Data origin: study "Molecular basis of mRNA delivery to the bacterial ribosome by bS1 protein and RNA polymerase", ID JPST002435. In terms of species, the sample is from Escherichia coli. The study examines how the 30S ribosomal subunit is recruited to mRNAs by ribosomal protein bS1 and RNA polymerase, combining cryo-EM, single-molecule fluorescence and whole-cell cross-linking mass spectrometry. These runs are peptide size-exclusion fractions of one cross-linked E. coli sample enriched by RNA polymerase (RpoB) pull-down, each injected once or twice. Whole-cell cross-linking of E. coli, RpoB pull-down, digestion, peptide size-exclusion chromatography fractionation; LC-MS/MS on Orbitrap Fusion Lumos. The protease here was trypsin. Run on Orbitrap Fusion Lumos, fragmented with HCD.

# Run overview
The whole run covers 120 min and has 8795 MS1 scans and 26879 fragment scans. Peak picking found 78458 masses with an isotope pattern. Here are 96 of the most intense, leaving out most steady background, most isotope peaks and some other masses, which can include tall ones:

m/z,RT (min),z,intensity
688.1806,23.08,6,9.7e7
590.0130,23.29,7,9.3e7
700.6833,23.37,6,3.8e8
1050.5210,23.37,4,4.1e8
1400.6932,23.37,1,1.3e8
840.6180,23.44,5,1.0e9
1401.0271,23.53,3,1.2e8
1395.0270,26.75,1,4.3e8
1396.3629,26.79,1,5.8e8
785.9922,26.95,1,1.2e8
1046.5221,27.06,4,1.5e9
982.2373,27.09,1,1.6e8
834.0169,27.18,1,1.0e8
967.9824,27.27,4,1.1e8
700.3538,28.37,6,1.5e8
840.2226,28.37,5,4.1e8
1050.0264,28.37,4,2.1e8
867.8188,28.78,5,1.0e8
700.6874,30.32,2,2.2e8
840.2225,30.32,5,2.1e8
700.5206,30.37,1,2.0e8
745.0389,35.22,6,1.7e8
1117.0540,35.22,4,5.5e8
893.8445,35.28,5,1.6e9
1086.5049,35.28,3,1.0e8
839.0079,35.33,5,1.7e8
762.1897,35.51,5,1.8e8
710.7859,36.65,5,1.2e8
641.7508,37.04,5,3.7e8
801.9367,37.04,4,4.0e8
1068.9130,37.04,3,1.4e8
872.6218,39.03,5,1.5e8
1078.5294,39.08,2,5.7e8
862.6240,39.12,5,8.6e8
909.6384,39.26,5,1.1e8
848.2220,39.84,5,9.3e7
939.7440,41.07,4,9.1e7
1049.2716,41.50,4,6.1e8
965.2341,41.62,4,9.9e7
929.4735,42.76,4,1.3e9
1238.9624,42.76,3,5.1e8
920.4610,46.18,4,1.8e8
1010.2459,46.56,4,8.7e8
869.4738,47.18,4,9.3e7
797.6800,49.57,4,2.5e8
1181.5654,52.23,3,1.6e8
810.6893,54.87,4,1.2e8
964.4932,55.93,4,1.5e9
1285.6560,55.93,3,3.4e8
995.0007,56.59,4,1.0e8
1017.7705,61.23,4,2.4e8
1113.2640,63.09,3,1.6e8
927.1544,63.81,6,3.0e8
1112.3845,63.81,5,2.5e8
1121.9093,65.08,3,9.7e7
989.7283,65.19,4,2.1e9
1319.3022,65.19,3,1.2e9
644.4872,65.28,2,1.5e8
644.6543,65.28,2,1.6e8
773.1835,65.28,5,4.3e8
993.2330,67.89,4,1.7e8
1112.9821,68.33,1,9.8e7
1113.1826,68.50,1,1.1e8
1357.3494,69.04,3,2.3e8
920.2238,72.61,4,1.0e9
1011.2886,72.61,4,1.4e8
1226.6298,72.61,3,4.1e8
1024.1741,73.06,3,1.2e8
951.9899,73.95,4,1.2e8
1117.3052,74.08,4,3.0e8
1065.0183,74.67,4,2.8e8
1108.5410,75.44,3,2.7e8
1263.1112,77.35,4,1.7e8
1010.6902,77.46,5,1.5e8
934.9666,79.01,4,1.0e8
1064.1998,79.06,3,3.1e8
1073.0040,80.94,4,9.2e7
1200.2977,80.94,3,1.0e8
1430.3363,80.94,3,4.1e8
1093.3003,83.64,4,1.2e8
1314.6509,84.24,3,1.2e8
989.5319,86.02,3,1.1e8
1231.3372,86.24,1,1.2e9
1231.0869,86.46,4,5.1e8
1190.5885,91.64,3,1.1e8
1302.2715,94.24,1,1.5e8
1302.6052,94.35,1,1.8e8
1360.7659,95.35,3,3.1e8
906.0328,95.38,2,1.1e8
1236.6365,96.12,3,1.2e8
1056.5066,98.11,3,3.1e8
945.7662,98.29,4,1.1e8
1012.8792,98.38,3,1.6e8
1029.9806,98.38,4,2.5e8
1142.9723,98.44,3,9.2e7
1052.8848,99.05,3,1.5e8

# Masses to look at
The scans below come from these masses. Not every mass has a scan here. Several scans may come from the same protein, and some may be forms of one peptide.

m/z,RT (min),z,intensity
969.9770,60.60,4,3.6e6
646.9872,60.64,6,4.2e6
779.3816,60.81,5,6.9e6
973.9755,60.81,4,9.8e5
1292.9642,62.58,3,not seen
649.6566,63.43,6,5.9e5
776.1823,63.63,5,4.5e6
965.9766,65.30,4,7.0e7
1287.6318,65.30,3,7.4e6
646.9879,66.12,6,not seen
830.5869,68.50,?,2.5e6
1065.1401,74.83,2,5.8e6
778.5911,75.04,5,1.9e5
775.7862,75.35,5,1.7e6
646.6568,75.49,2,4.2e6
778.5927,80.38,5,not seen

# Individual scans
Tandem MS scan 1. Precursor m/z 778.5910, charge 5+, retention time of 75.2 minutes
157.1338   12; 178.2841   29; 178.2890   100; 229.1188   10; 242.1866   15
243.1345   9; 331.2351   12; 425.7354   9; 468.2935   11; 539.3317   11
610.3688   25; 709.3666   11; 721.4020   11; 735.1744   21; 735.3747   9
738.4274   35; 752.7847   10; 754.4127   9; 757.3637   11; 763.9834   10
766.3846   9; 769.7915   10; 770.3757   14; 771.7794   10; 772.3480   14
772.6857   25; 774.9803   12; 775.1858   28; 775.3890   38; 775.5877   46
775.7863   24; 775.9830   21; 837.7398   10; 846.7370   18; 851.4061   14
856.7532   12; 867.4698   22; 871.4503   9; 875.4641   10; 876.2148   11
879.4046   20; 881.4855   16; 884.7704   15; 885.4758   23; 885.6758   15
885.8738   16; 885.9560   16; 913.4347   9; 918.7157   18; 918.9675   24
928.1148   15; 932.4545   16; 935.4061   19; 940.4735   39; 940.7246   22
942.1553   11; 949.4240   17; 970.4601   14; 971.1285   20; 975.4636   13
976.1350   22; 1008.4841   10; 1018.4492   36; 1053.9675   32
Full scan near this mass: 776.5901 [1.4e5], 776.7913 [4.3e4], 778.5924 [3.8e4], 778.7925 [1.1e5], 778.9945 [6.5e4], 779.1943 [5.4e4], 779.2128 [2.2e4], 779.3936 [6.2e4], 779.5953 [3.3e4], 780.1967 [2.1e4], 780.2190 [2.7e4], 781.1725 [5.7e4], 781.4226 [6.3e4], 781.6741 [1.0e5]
Shortlist: none found

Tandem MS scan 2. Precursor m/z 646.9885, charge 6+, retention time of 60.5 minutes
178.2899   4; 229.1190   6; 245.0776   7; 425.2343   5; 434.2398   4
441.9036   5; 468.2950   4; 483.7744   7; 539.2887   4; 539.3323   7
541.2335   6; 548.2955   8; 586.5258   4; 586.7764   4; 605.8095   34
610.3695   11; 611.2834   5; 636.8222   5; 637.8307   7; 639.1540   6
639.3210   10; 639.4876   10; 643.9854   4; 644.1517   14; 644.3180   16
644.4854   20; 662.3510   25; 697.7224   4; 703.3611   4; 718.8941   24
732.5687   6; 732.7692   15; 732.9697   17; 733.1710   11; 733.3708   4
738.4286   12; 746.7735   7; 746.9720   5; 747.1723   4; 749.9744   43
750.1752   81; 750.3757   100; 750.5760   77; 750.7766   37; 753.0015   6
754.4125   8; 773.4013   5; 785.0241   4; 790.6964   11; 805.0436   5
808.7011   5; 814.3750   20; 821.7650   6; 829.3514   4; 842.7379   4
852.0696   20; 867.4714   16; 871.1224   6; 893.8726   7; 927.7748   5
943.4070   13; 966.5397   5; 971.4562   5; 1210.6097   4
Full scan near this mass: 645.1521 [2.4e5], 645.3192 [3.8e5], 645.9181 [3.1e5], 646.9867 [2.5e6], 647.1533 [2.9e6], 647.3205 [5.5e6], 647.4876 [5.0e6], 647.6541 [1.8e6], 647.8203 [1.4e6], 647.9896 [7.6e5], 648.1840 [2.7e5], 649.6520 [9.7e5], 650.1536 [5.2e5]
Shortlist:
1) MSM(ox)GHEVVGHWFNEEVKENLALLDEVEQAAHALK | 50%
2) M(ox)SMGHEVVGHWFNEEVKENLALLDEVEQAAHALK | 50%
Protein: UPF0231 protein YacL (yacL, P0A8E6)
Labelled peaks (top candidate): 605.8095 (y11^2); 662.3510 (y12^2); 718.8941 (y13^2); 852.0696 (b22^3); 814.3750 (b21^3); 644.4854 (parent-NH3^6 M+2); 644.3180 (parent-NH3^6 M+1); 867.4714 (y8); 644.1517 (parent-NH3^6); 943.4070 (b16^2); 738.4286 (y7); 790.6964 (b20^3); 610.3695 (y6); 548.2955 (y10^2); 754.4125 (y14^2); 483.7744 (y9^2); 539.3323 (y5); 893.8726 (b15^2); 753.0015 (b19^3); 541.2335 (b10^2); 821.7650 (y22^3); 425.2343 (y8-H2O^2); 441.9036 (y12^3); 966.5397 (y9); 434.2398 (y8^2); 539.2887 (y10-H2O^2); 468.2950 (y4); 1210.6097 (y11); 643.9854 (parent-H2O^6); 829.3514 (b14^2); 697.7224 (y19^3)

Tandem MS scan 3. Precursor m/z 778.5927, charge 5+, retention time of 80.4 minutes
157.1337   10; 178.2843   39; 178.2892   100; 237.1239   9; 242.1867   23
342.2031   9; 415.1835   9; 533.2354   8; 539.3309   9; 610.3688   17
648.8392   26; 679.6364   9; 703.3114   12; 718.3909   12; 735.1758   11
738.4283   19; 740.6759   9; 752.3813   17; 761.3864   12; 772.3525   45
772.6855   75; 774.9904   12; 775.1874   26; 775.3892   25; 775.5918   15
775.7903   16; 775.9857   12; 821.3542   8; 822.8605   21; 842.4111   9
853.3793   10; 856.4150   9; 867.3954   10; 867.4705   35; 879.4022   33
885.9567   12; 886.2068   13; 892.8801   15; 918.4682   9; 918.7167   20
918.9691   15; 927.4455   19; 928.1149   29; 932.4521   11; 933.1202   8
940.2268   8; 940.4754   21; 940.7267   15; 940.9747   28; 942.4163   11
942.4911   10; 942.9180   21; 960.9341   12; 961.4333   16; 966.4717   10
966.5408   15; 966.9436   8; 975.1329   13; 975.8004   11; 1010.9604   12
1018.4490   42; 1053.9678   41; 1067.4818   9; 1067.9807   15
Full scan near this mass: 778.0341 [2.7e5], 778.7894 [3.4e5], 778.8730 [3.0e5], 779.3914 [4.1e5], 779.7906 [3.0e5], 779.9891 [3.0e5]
Shortlist: unidentified

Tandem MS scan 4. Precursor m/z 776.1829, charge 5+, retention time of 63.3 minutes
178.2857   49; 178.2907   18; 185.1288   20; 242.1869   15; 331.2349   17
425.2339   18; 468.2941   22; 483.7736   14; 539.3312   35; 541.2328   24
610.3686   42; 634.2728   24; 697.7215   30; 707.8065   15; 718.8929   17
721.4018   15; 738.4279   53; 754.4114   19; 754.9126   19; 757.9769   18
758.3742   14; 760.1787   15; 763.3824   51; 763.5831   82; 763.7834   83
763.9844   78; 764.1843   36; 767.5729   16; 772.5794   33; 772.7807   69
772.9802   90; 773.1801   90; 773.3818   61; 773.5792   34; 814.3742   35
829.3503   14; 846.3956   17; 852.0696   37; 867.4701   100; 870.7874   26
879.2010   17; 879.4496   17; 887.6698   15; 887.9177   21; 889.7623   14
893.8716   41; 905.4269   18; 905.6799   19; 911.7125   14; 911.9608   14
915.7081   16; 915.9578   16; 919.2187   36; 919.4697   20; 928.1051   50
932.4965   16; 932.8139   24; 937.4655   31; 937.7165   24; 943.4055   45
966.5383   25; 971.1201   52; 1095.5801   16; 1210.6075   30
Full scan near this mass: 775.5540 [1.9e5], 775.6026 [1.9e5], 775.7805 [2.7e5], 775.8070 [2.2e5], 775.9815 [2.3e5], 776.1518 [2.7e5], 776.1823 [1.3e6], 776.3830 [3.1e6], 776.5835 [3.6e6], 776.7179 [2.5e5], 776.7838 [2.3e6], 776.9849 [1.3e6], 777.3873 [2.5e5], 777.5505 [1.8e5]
Shortlist:
1) MSM(ox)GHEVVGHWFNEEVKENLALLDEVEQAAHALK | 55%
2) M(ox)SMGHEVVGHWFNEEVKENLALLDEVEQAAHALK | 45%
Protein: UPF0231 protein YacL (yacL, P0A8E6)
Labelled peaks (top candidate): 867.4701 (y8); 773.1801 (parent-NH3^5 M+2); 772.9802 (parent-NH3^5 M+1); 763.7834 (parent-CH4SO^5 M+2); 763.5831 (parent-CH4SO^5 M+1); 763.9844 (parent-CH4SO^5 M+3); 772.7807 (parent-NH3^5); 773.3818 (parent-NH3^5 M+3); 738.4279 (y7); 971.1201 (b25^3); 763.3824 (parent-CH4SO^5); 928.1051 (b24^3); 943.4055 (b16^2); 610.3686 (y6); 893.8716 (b15^2); 852.0696 (b22^3); 539.3312 (y5); 814.3742 (b21^3); 772.5794 (parent-H2O^5); 697.7215 (y19^3); 1210.6075 (y11); 870.7874 (y23^3); 966.5383 (y9); 932.8139 (y24^3); 634.2728 (b11^2); 541.2328 (b10^2); 468.2941 (y4); 185.1288 (int(LA)); 754.9126 (y14^2 M+1); 754.4114 (y14^2); 425.2339 (y8-H2O^2); 331.2349 (y3); 718.8929 (y13^2); 932.4965 (y17^2); 1095.5801 (y10); 721.4018 (y7-NH3); 707.8065 (b12^2); 242.1869 (y2-H2O); 889.7623 (b23^3); 829.3503 (b14^2); 483.7736 (y9^2)

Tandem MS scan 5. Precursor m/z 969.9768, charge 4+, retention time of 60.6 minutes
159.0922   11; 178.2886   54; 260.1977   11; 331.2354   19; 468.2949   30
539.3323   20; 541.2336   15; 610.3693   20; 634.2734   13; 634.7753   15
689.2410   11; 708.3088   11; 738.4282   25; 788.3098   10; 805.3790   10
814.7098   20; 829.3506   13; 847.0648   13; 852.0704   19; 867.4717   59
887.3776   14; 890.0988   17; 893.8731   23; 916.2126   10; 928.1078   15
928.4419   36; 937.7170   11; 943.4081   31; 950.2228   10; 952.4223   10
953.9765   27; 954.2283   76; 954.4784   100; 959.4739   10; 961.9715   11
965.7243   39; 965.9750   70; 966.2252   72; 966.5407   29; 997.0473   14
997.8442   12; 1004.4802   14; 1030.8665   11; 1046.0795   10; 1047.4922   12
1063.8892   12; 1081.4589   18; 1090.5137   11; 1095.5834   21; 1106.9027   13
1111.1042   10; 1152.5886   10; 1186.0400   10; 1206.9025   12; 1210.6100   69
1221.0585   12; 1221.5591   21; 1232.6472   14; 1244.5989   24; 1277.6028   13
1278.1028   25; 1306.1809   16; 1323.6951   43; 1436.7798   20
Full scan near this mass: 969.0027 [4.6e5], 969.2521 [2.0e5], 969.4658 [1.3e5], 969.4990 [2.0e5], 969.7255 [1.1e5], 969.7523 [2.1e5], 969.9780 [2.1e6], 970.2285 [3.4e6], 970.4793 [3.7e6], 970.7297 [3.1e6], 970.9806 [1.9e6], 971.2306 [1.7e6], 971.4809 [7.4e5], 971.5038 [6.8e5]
Shortlist:
1) M(ox)SMGHEVVGHWFNEEVKENLALLDEVEQAAHALK | 50%
2) MSM(ox)GHEVVGHWFNEEVKENLALLDEVEQAAHALK | 50%
Protein: UPF0231 protein YacL (yacL, P0A8E6)
Labelled peaks (top candidate): 954.4784 (parent-CH4SO^4 M+2); 954.2283 (parent-CH4SO^4 M+1); 966.2252 (parent-NH3^4 M+2); 965.9750 (parent-NH3^4 M+1); 1210.6100 (y11); 867.4717 (y8); 1323.6951 (y12); 965.7243 (parent-NH3^4); 928.4419 (b24^3 M+1); 943.4081 (b16^2); 468.2949 (y4); 966.5407 (y9); 953.9765 (parent-CH4SO^4); 1278.1028 (b22^2 M+1); 738.4282 (y7); 893.8731 (b15^2); 1095.5834 (y10); 1221.5591 (b21^2 M+1); 610.3693 (y6); 539.3323 (y5); 1436.7798 (y13); 852.0704 (b22^3); 331.2354 (y3); 1081.4589 (b10); 634.7753 (b11^2 M+1); 928.1078 (b24^3); 541.2336 (b10^2); 887.3776 (b8); 829.3506 (b14^2); 1277.6028 (b22^2); 634.2734 (b11^2); 1221.0585 (b21^2); 159.0922 (Imm-W); 260.1977 (y2); 689.2410 (b6); 788.3098 (b7); 1046.0795 (y19^2)

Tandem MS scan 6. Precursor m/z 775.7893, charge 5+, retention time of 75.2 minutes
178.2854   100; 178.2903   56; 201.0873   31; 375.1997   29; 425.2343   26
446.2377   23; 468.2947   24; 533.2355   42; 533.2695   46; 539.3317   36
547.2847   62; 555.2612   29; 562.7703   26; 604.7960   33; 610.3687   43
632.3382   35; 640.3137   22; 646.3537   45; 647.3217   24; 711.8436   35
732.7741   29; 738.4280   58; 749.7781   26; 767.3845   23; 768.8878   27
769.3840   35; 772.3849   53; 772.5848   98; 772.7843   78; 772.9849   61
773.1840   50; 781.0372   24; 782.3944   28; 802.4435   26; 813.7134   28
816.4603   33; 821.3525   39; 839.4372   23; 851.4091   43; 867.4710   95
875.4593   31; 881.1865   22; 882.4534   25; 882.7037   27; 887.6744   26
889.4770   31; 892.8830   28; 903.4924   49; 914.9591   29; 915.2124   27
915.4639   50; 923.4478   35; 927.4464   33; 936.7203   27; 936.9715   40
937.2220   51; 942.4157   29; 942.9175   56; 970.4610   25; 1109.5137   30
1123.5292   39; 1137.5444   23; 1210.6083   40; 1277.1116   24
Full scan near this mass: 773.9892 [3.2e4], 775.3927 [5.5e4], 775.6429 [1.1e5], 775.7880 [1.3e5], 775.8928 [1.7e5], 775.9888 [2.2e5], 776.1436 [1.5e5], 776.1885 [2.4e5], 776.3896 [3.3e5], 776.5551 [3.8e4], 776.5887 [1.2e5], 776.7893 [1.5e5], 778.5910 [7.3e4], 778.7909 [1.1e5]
Shortlist:
1) MSMGHEVVGHWFNEE(me)VKENLALLDEVEQAAHALK | 35%
2) none of these | 65%
Protein: UPF0231 protein YacL (yacL, P0A8E6), if the peptide is right
Labelled peaks: 772.5848 (parent-NH3^5 M+1); 867.4710 (y8); 772.7843 (parent-NH3^5 M+2); 772.9849 (parent-NH3^5 M+3); 738.4280 (y7); 942.9175 (b16^2 M+1); 772.3849 (parent-NH3^5); 851.4091 (b22^3); 610.3687 (y6); 533.2355 (b10^2); 1210.6083 (y11); 821.3525 (b14^2); 539.3317 (y5); 927.4464 (b24^3); 875.4593 (y23^3); 942.4157 (b16^2); 813.7134 (b21^3); 892.8830 (b15^2); 802.4435 (y15-NH3^2); 425.2343 (y8-H2O^2); 970.4610 (b25^3); 468.2947 (y4)

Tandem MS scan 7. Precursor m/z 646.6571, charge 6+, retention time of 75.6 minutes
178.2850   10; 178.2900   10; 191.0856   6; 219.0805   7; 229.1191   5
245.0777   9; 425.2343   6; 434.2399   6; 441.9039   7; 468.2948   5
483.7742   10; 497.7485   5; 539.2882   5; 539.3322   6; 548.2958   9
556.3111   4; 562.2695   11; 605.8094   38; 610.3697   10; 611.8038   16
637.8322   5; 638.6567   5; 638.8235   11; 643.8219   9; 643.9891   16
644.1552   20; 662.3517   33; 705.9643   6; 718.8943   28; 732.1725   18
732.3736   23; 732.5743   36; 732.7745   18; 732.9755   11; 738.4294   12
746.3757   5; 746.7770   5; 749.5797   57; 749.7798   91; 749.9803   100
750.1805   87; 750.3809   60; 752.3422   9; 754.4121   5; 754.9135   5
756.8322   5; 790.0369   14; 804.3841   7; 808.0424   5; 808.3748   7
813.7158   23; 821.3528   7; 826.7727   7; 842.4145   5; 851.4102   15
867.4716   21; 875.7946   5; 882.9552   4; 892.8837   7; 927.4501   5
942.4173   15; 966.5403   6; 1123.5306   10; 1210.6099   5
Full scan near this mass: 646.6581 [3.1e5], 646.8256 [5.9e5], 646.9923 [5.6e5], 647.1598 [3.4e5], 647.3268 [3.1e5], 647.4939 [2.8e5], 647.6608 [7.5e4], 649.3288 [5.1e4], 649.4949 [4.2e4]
Shortlist:
1) MSMGHEVVGHWFNEE(me)VKENLALLDEVEQAAHALK | 75%
2) MSMGHEVVGHWFNE(me)EVKENLALLDEVEQAAHALK | 10%
3) none of these | 15%
Protein: UPF0231 protein YacL (yacL, P0A8E6)
Labelled peaks (top candidate): 605.8094 (y11^2); 662.3517 (y12^2); 718.8943 (y13^2); 813.7158 (b21^3); 867.4716 (y8); 644.1552 (parent-NH3^6 M+2); 643.9891 (parent-NH3^6 M+1); 851.4102 (b22^3); 942.4173 (b16^2); 790.0369 (b20^3); 738.4294 (y7); 610.3697 (y6); 483.7742 (y9^2); 752.3422 (b19^3); 548.2958 (y10^2); 643.8219 (parent-NH3^6); 892.8837 (b15^2); 219.0805 (b2); 441.9039 (y12^3); 821.3528 (b14^2); 539.3322 (y5); 191.0856 (a2); 434.2399 (y8^2); 425.2343 (y8-H2O^2); 966.5403 (y9); 754.9135 (y14^2 M+1); 927.4501 (b24^3); 468.2948 (y4); 1210.6099 (y11); 754.4121 (y14^2); 756.8322 (b13^2); 539.2882 (y10-H2O^2)

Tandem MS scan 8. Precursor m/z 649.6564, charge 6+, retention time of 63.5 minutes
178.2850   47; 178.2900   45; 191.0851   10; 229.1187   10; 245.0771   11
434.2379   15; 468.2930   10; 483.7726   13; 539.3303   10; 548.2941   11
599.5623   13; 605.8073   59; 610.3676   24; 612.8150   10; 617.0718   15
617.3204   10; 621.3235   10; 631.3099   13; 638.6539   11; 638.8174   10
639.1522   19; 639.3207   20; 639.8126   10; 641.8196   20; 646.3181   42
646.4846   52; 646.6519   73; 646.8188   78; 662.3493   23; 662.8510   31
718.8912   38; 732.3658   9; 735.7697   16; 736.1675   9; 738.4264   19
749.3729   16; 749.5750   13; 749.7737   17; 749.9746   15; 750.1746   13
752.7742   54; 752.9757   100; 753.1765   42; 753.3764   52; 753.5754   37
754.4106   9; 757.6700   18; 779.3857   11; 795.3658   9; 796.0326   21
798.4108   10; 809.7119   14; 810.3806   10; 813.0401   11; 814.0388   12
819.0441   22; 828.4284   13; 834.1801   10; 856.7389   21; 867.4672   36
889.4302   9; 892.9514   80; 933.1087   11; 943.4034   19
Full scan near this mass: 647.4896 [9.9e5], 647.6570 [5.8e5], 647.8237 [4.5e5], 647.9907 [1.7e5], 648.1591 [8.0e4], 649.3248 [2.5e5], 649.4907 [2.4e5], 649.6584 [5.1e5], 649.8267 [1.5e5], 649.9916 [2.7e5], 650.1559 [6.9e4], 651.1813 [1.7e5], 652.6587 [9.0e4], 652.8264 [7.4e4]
Shortlist:
1) M(ox)SM(ox)GHEVVGHWFNEEVKENLALLDEVEQAAHALK | 90%
Protein: UPF0231 protein YacL (yacL, P0A8E6)
Labelled peaks: 646.8188 (parent-NH3^6); 646.6519 (parent-H2O^6); 605.8073 (y11^2); 718.8912 (y13^2); 867.4672 (y8); 662.8510 (y12^2 M+1); 610.3676 (y6); 662.3493 (y12^2); 796.0326 (b20^3); 738.4264 (y7); 434.2379 (y8^2); 483.7726 (y9^2); 548.2941 (y10^2); 539.3303 (y5); 468.2930 (y4); 754.4106 (y14^2)

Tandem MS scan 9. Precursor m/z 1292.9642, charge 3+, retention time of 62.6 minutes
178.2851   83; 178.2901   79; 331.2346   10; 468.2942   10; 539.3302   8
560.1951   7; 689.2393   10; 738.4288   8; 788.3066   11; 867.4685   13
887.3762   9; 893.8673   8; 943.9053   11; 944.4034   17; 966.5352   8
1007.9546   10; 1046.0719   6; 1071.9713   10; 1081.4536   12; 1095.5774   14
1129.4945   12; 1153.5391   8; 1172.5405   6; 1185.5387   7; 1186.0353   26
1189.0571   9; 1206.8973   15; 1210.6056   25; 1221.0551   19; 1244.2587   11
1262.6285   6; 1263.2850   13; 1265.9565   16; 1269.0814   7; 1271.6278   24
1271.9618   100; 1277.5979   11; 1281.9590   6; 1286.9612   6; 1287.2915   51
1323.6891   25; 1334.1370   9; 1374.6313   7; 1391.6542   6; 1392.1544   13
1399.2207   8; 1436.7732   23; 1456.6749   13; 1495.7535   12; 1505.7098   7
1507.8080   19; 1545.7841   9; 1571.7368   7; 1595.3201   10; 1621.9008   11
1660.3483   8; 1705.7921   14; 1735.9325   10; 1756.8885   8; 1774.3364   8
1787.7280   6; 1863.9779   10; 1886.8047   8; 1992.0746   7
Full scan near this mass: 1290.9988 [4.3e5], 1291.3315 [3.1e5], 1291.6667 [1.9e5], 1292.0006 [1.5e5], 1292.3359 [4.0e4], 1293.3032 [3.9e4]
Shortlist:
1) MSM(ox)GHEVVGHWFNEEVKENLALLDEVEQAAHALK | 50%
2) M(ox)SMGHEVVGHWFNEEVKENLALLDEVEQAAHALK | 50%
Protein: UPF0231 protein YacL (yacL, P0A8E6)
Labelled peaks (top candidate): 1271.9618 (parent-CH4SO^3 M+1); 1287.2915 (parent-NH3^3); 1323.6891 (y12); 1210.6056 (y11); 1271.6278 (parent-CH4SO^3); 1436.7732 (y13); 1507.8080 (y14); 1221.0551 (b21^2); 944.4034 (b9); 1095.5774 (y10); 1392.1544 (b24^2 M+1); 867.4685 (y8); 1495.7535 (y26^2); 1081.4536 (b10); 1277.5979 (b22^2); 788.3066 (b7); 1071.9713 (b18^2); 468.2942 (y4); 689.2393 (b6); 1863.9779 (y17); 331.2346 (y3); 887.3762 (b8); 1334.1370 (b23^2); 539.3302 (y5); 738.4288 (y7); 966.5352 (y9); 893.8673 (b15^2); 1269.0814 (b22-NH3^2); 560.1951 (b5); 1505.7098 (b26^2); 1185.5387 (b20^2); 1992.0746 (y18); 1286.9612 (parent-H2O^3); 1391.6542 (b24^2); 1046.0719 (y19^2)

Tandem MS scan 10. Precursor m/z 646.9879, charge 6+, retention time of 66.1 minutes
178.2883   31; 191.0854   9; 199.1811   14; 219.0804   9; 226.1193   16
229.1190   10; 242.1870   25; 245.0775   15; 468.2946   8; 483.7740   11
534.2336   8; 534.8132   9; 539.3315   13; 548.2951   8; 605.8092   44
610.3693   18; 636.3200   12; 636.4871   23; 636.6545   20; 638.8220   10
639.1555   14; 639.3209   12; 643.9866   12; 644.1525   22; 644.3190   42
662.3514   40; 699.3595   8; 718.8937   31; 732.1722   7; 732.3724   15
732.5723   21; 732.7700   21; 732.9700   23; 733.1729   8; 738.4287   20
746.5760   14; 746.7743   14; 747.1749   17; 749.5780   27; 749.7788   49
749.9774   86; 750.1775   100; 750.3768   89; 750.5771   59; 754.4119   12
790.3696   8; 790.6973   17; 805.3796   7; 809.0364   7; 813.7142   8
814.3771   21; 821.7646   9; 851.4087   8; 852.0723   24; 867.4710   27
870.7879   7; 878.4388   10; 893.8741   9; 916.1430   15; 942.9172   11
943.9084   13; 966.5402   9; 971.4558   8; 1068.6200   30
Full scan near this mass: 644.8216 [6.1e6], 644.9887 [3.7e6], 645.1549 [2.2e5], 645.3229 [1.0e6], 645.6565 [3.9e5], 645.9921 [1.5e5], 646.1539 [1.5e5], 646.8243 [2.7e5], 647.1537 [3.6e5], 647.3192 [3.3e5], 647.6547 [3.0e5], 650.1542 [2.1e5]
Compared with scan 8, this peptide measures about 16.01 Da lighter. Shared peaks include scan 8's y7, y8, y9^2, y10^2, y11^2, y12^2, y13^2 and y14^2. Moved by the same mass, divided by the ion's charge: that scan's b20^3 to 790.6973.
Shortlist:
1) MSM(ox)GHEVVGHWFNEEVKENLALLDEVEQAAHALK | 80%
2) M(ox)SMGHEVVGHWFNEEVKENLALLDEVEQAAHALK | 10%
Protein: UPF0231 protein YacL (yacL, P0A8E6)
Labelled peaks (top candidate): 605.8092 (y11^2); 644.3190 (parent-NH3^6 M+1); 662.3514 (y12^2); 718.8937 (y13^2); 867.4710 (y8); 242.1870 (y2-H2O); 852.0723 (b22^3); 636.4871 (parent-CH4SO^6 M+1); 644.1525 (parent-NH3^6); 814.3771 (b21^3); 636.6545 (parent-CH4SO^6 M+2); 738.4287 (y7); 610.3693 (y6); 790.6973 (b20^3); 539.3315 (y5); 643.9866 (parent-H2O^6); 754.4119 (y14^2); 636.3200 (parent-CH4SO^6); 483.7740 (y9^2); 821.7646 (y22^3); 893.8741 (b15^2); 191.0854 (a2); 219.0804 (b2); 966.5402 (y9); 548.2951 (y10^2); 468.2946 (y4); 870.7879 (y23^3)

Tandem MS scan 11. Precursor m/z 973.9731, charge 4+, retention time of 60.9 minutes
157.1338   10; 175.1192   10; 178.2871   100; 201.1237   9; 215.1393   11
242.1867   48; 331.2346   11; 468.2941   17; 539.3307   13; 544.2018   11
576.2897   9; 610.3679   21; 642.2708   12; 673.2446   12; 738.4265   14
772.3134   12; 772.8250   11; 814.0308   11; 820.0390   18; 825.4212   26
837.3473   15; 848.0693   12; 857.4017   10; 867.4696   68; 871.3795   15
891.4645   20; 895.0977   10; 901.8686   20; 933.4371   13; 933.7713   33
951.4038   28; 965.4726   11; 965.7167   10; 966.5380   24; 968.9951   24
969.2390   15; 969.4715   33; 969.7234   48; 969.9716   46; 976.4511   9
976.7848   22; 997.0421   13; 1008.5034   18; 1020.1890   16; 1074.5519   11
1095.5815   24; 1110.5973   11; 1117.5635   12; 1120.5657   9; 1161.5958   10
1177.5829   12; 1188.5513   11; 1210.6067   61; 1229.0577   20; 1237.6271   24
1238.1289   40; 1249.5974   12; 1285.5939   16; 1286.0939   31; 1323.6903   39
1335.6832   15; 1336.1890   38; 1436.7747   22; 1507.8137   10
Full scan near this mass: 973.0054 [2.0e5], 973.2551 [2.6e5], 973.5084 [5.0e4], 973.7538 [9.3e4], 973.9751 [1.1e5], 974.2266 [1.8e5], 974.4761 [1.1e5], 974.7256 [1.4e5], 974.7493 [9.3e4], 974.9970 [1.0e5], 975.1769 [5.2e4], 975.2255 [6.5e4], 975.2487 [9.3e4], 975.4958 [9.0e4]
Same neutral mass as scan 8, at another charge, but 3 min earlier. The peaks in common include that scan's y4, y5, y6, y7 and y8.
Shortlist:
1) M(ox)SM(ox)GHEVVGHWFNEEVKENLALLDEVEQAAHALK | 90%
2) MSMGHEVVGH(ox)W(ox)FNEEVKENLALLDEVEQAAHALK | 10%
Protein: UPF0231 protein YacL (yacL, P0A8E6)
Labelled peaks (top candidate): 867.4696 (y8); 1210.6067 (y11); 969.7234 (parent-NH3^4); 242.1867 (y2-H2O); 969.9716 (parent-NH3^4 M+1); 1323.6903 (y12); 933.7713 (b24^3 M+1); 969.4715 (parent-H2O^4); 1286.0939 (b22^2 M+1); 951.4038 (b16^2); 966.5380 (y9); 1095.5815 (y10); 1436.7747 (y13); 976.7848 (b25^3 M+1); 610.3679 (y6); 901.8686 (b15^2); 1229.0577 (b21^2); 468.2941 (y4); 1285.5939 (b22^2); 837.3473 (b14^2); 738.4265 (y7); 933.4371 (b24^3); 539.3307 (y5); 642.2708 (b11^2); 1249.5974 (b33^3); 1110.5973 (y20^2); 331.2346 (y3); 772.8250 (b13^2); 1507.8137 (y14); 857.4017 (b22^3); 895.0977 (b23^3); 976.4511 (b25^3)

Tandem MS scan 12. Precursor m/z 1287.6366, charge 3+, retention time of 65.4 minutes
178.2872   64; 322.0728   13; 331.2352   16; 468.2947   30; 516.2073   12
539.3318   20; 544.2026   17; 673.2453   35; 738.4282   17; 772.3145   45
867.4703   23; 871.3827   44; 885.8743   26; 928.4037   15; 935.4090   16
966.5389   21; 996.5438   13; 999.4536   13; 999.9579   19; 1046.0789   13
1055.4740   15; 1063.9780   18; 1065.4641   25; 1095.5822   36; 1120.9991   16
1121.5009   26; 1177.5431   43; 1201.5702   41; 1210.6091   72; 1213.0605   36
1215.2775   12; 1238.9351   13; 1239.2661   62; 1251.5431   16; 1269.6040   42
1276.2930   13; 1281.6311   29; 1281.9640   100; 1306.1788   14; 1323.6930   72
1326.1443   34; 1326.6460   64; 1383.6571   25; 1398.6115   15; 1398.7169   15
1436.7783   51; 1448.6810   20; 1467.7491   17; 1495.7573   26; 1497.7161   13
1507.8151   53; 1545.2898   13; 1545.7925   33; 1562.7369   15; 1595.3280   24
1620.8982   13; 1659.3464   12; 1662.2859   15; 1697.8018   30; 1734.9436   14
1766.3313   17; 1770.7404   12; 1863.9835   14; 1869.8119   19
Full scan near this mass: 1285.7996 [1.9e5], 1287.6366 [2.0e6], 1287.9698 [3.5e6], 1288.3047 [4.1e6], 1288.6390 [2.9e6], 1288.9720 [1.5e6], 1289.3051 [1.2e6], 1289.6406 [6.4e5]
Compared with scan 11, this peptide measures about 31.98 Da lighter. Recurring here: that scan's y7, y8, y9, y10, y11, y12, y13 and y14. Shifted by that mass, divided by the ion's charge: that scan's b15^2 to 885.8743, b16^2 to 935.4090, b21^2 to 1213.0605, b22^2 to 1269.6040.
Shortlist:
1) MSMGHEVVGHWFNEEVKENLALLDEVEQAAHALK | 99%
Protein: UPF0231 protein YacL (yacL, P0A8E6)
Labelled peaks: 1281.9640 (parent-NH3^3); 1210.6091 (y11); 1323.6930 (y12); 1326.6460 (b23^2 M+1); 1507.8151 (y14); 1436.7783 (y13); 772.3145 (b7); 871.3827 (b8); 1177.5431 (b20^2); 1269.6040 (b22^2); 1213.0605 (b21^2); 1095.5822 (y10); 673.2453 (b6); 1326.1443 (b23^2); 1545.7925 (y27^2 M+1); 468.2947 (y4); 1281.6311 (parent-H2O^3); 885.8743 (b15^2); 1121.5009 (b19^2 M+1); 1495.7573 (y26^2); 1383.6571 (b24^2); 1065.4641 (b10); 867.4703 (y8); 966.5389 (y9); 539.3318 (y5); 999.9579 (b17^2 M+1); 1869.8119 (b16); 1063.9780 (b18^2); 544.2026 (b5); 738.4282 (y7); 1251.5431 (b11); 331.2352 (y3); 935.4090 (b16^2); 1120.9991 (b19^2); 1398.7169 (y24^2); 1055.4740 (b18-NH3^2); 1398.6115 (b12); 928.4037 (b9); 1734.9436 (y16); 1863.9835 (y17); 1497.7161 (b26^2); 999.4536 (b17^2); 996.5438 (y18^2); 1046.0789 (y19^2); 1545.2898 (y27^2); 1620.8982 (y15); 1770.7404 (b15); 516.2073 (a5); 1659.3464 (y29^2)

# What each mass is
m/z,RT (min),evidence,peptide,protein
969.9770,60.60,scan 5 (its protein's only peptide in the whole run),M(ox)SMGHEVVGHWFNEEVKENLALLDEVEQAAHALK (site uncertain),yacL (rests on one peptide)
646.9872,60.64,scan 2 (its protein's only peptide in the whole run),MSM(ox)GHEVVGHWFNEEVKENLALLDEVEQAAHALK (site uncertain),yacL (rests on one peptide)
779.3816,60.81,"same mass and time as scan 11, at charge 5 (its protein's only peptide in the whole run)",M(ox)SM(ox)GHEVVGHWFNEEVKENLALLDEVEQAAHALK (site uncertain),yacL (rests on one peptide)
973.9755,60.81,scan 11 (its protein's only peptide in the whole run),M(ox)SM(ox)GHEVVGHWFNEEVKENLALLDEVEQAAHALK (site uncertain),yacL (rests on one peptide)
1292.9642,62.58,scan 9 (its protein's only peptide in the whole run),MSM(ox)GHEVVGHWFNEEVKENLALLDEVEQAAHALK (site uncertain),yacL (rests on one peptide)
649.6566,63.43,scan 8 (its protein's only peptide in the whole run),M(ox)SM(ox)GHEVVGHWFNEEVKENLALLDEVEQAAHALK,yacL (rests on one peptide)
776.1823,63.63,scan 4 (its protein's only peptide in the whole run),MSM(ox)GHEVVGHWFNEEVKENLALLDEVEQAAHALK (site uncertain),yacL (rests on one peptide)
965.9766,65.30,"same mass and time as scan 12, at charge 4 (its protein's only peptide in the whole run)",MSMGHEVVGHWFNEEVKENLALLDEVEQAAHALK,yacL (rests on one peptide)
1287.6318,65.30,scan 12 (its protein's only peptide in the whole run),MSMGHEVVGHWFNEEVKENLALLDEVEQAAHALK,yacL (rests on one peptide)
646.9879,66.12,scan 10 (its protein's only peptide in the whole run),MSM(ox)GHEVVGHWFNEEVKENLALLDEVEQAAHALK (site uncertain),yacL (rests on one peptide)
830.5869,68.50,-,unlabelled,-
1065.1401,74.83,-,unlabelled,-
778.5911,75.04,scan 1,unlabelled,-
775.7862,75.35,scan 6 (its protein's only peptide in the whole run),MSMGHEVVGHWFNEE(me)VKENLALLDEVEQAAHALK (only a guess),"yacL, if the peptide is right (rests on one peptide)"
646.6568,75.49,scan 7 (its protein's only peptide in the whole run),MSMGHEVVGHWFNEE(me)VKENLALLDEVEQAAHALK (site uncertain),yacL (rests on one peptide)
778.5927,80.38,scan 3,unlabelled,-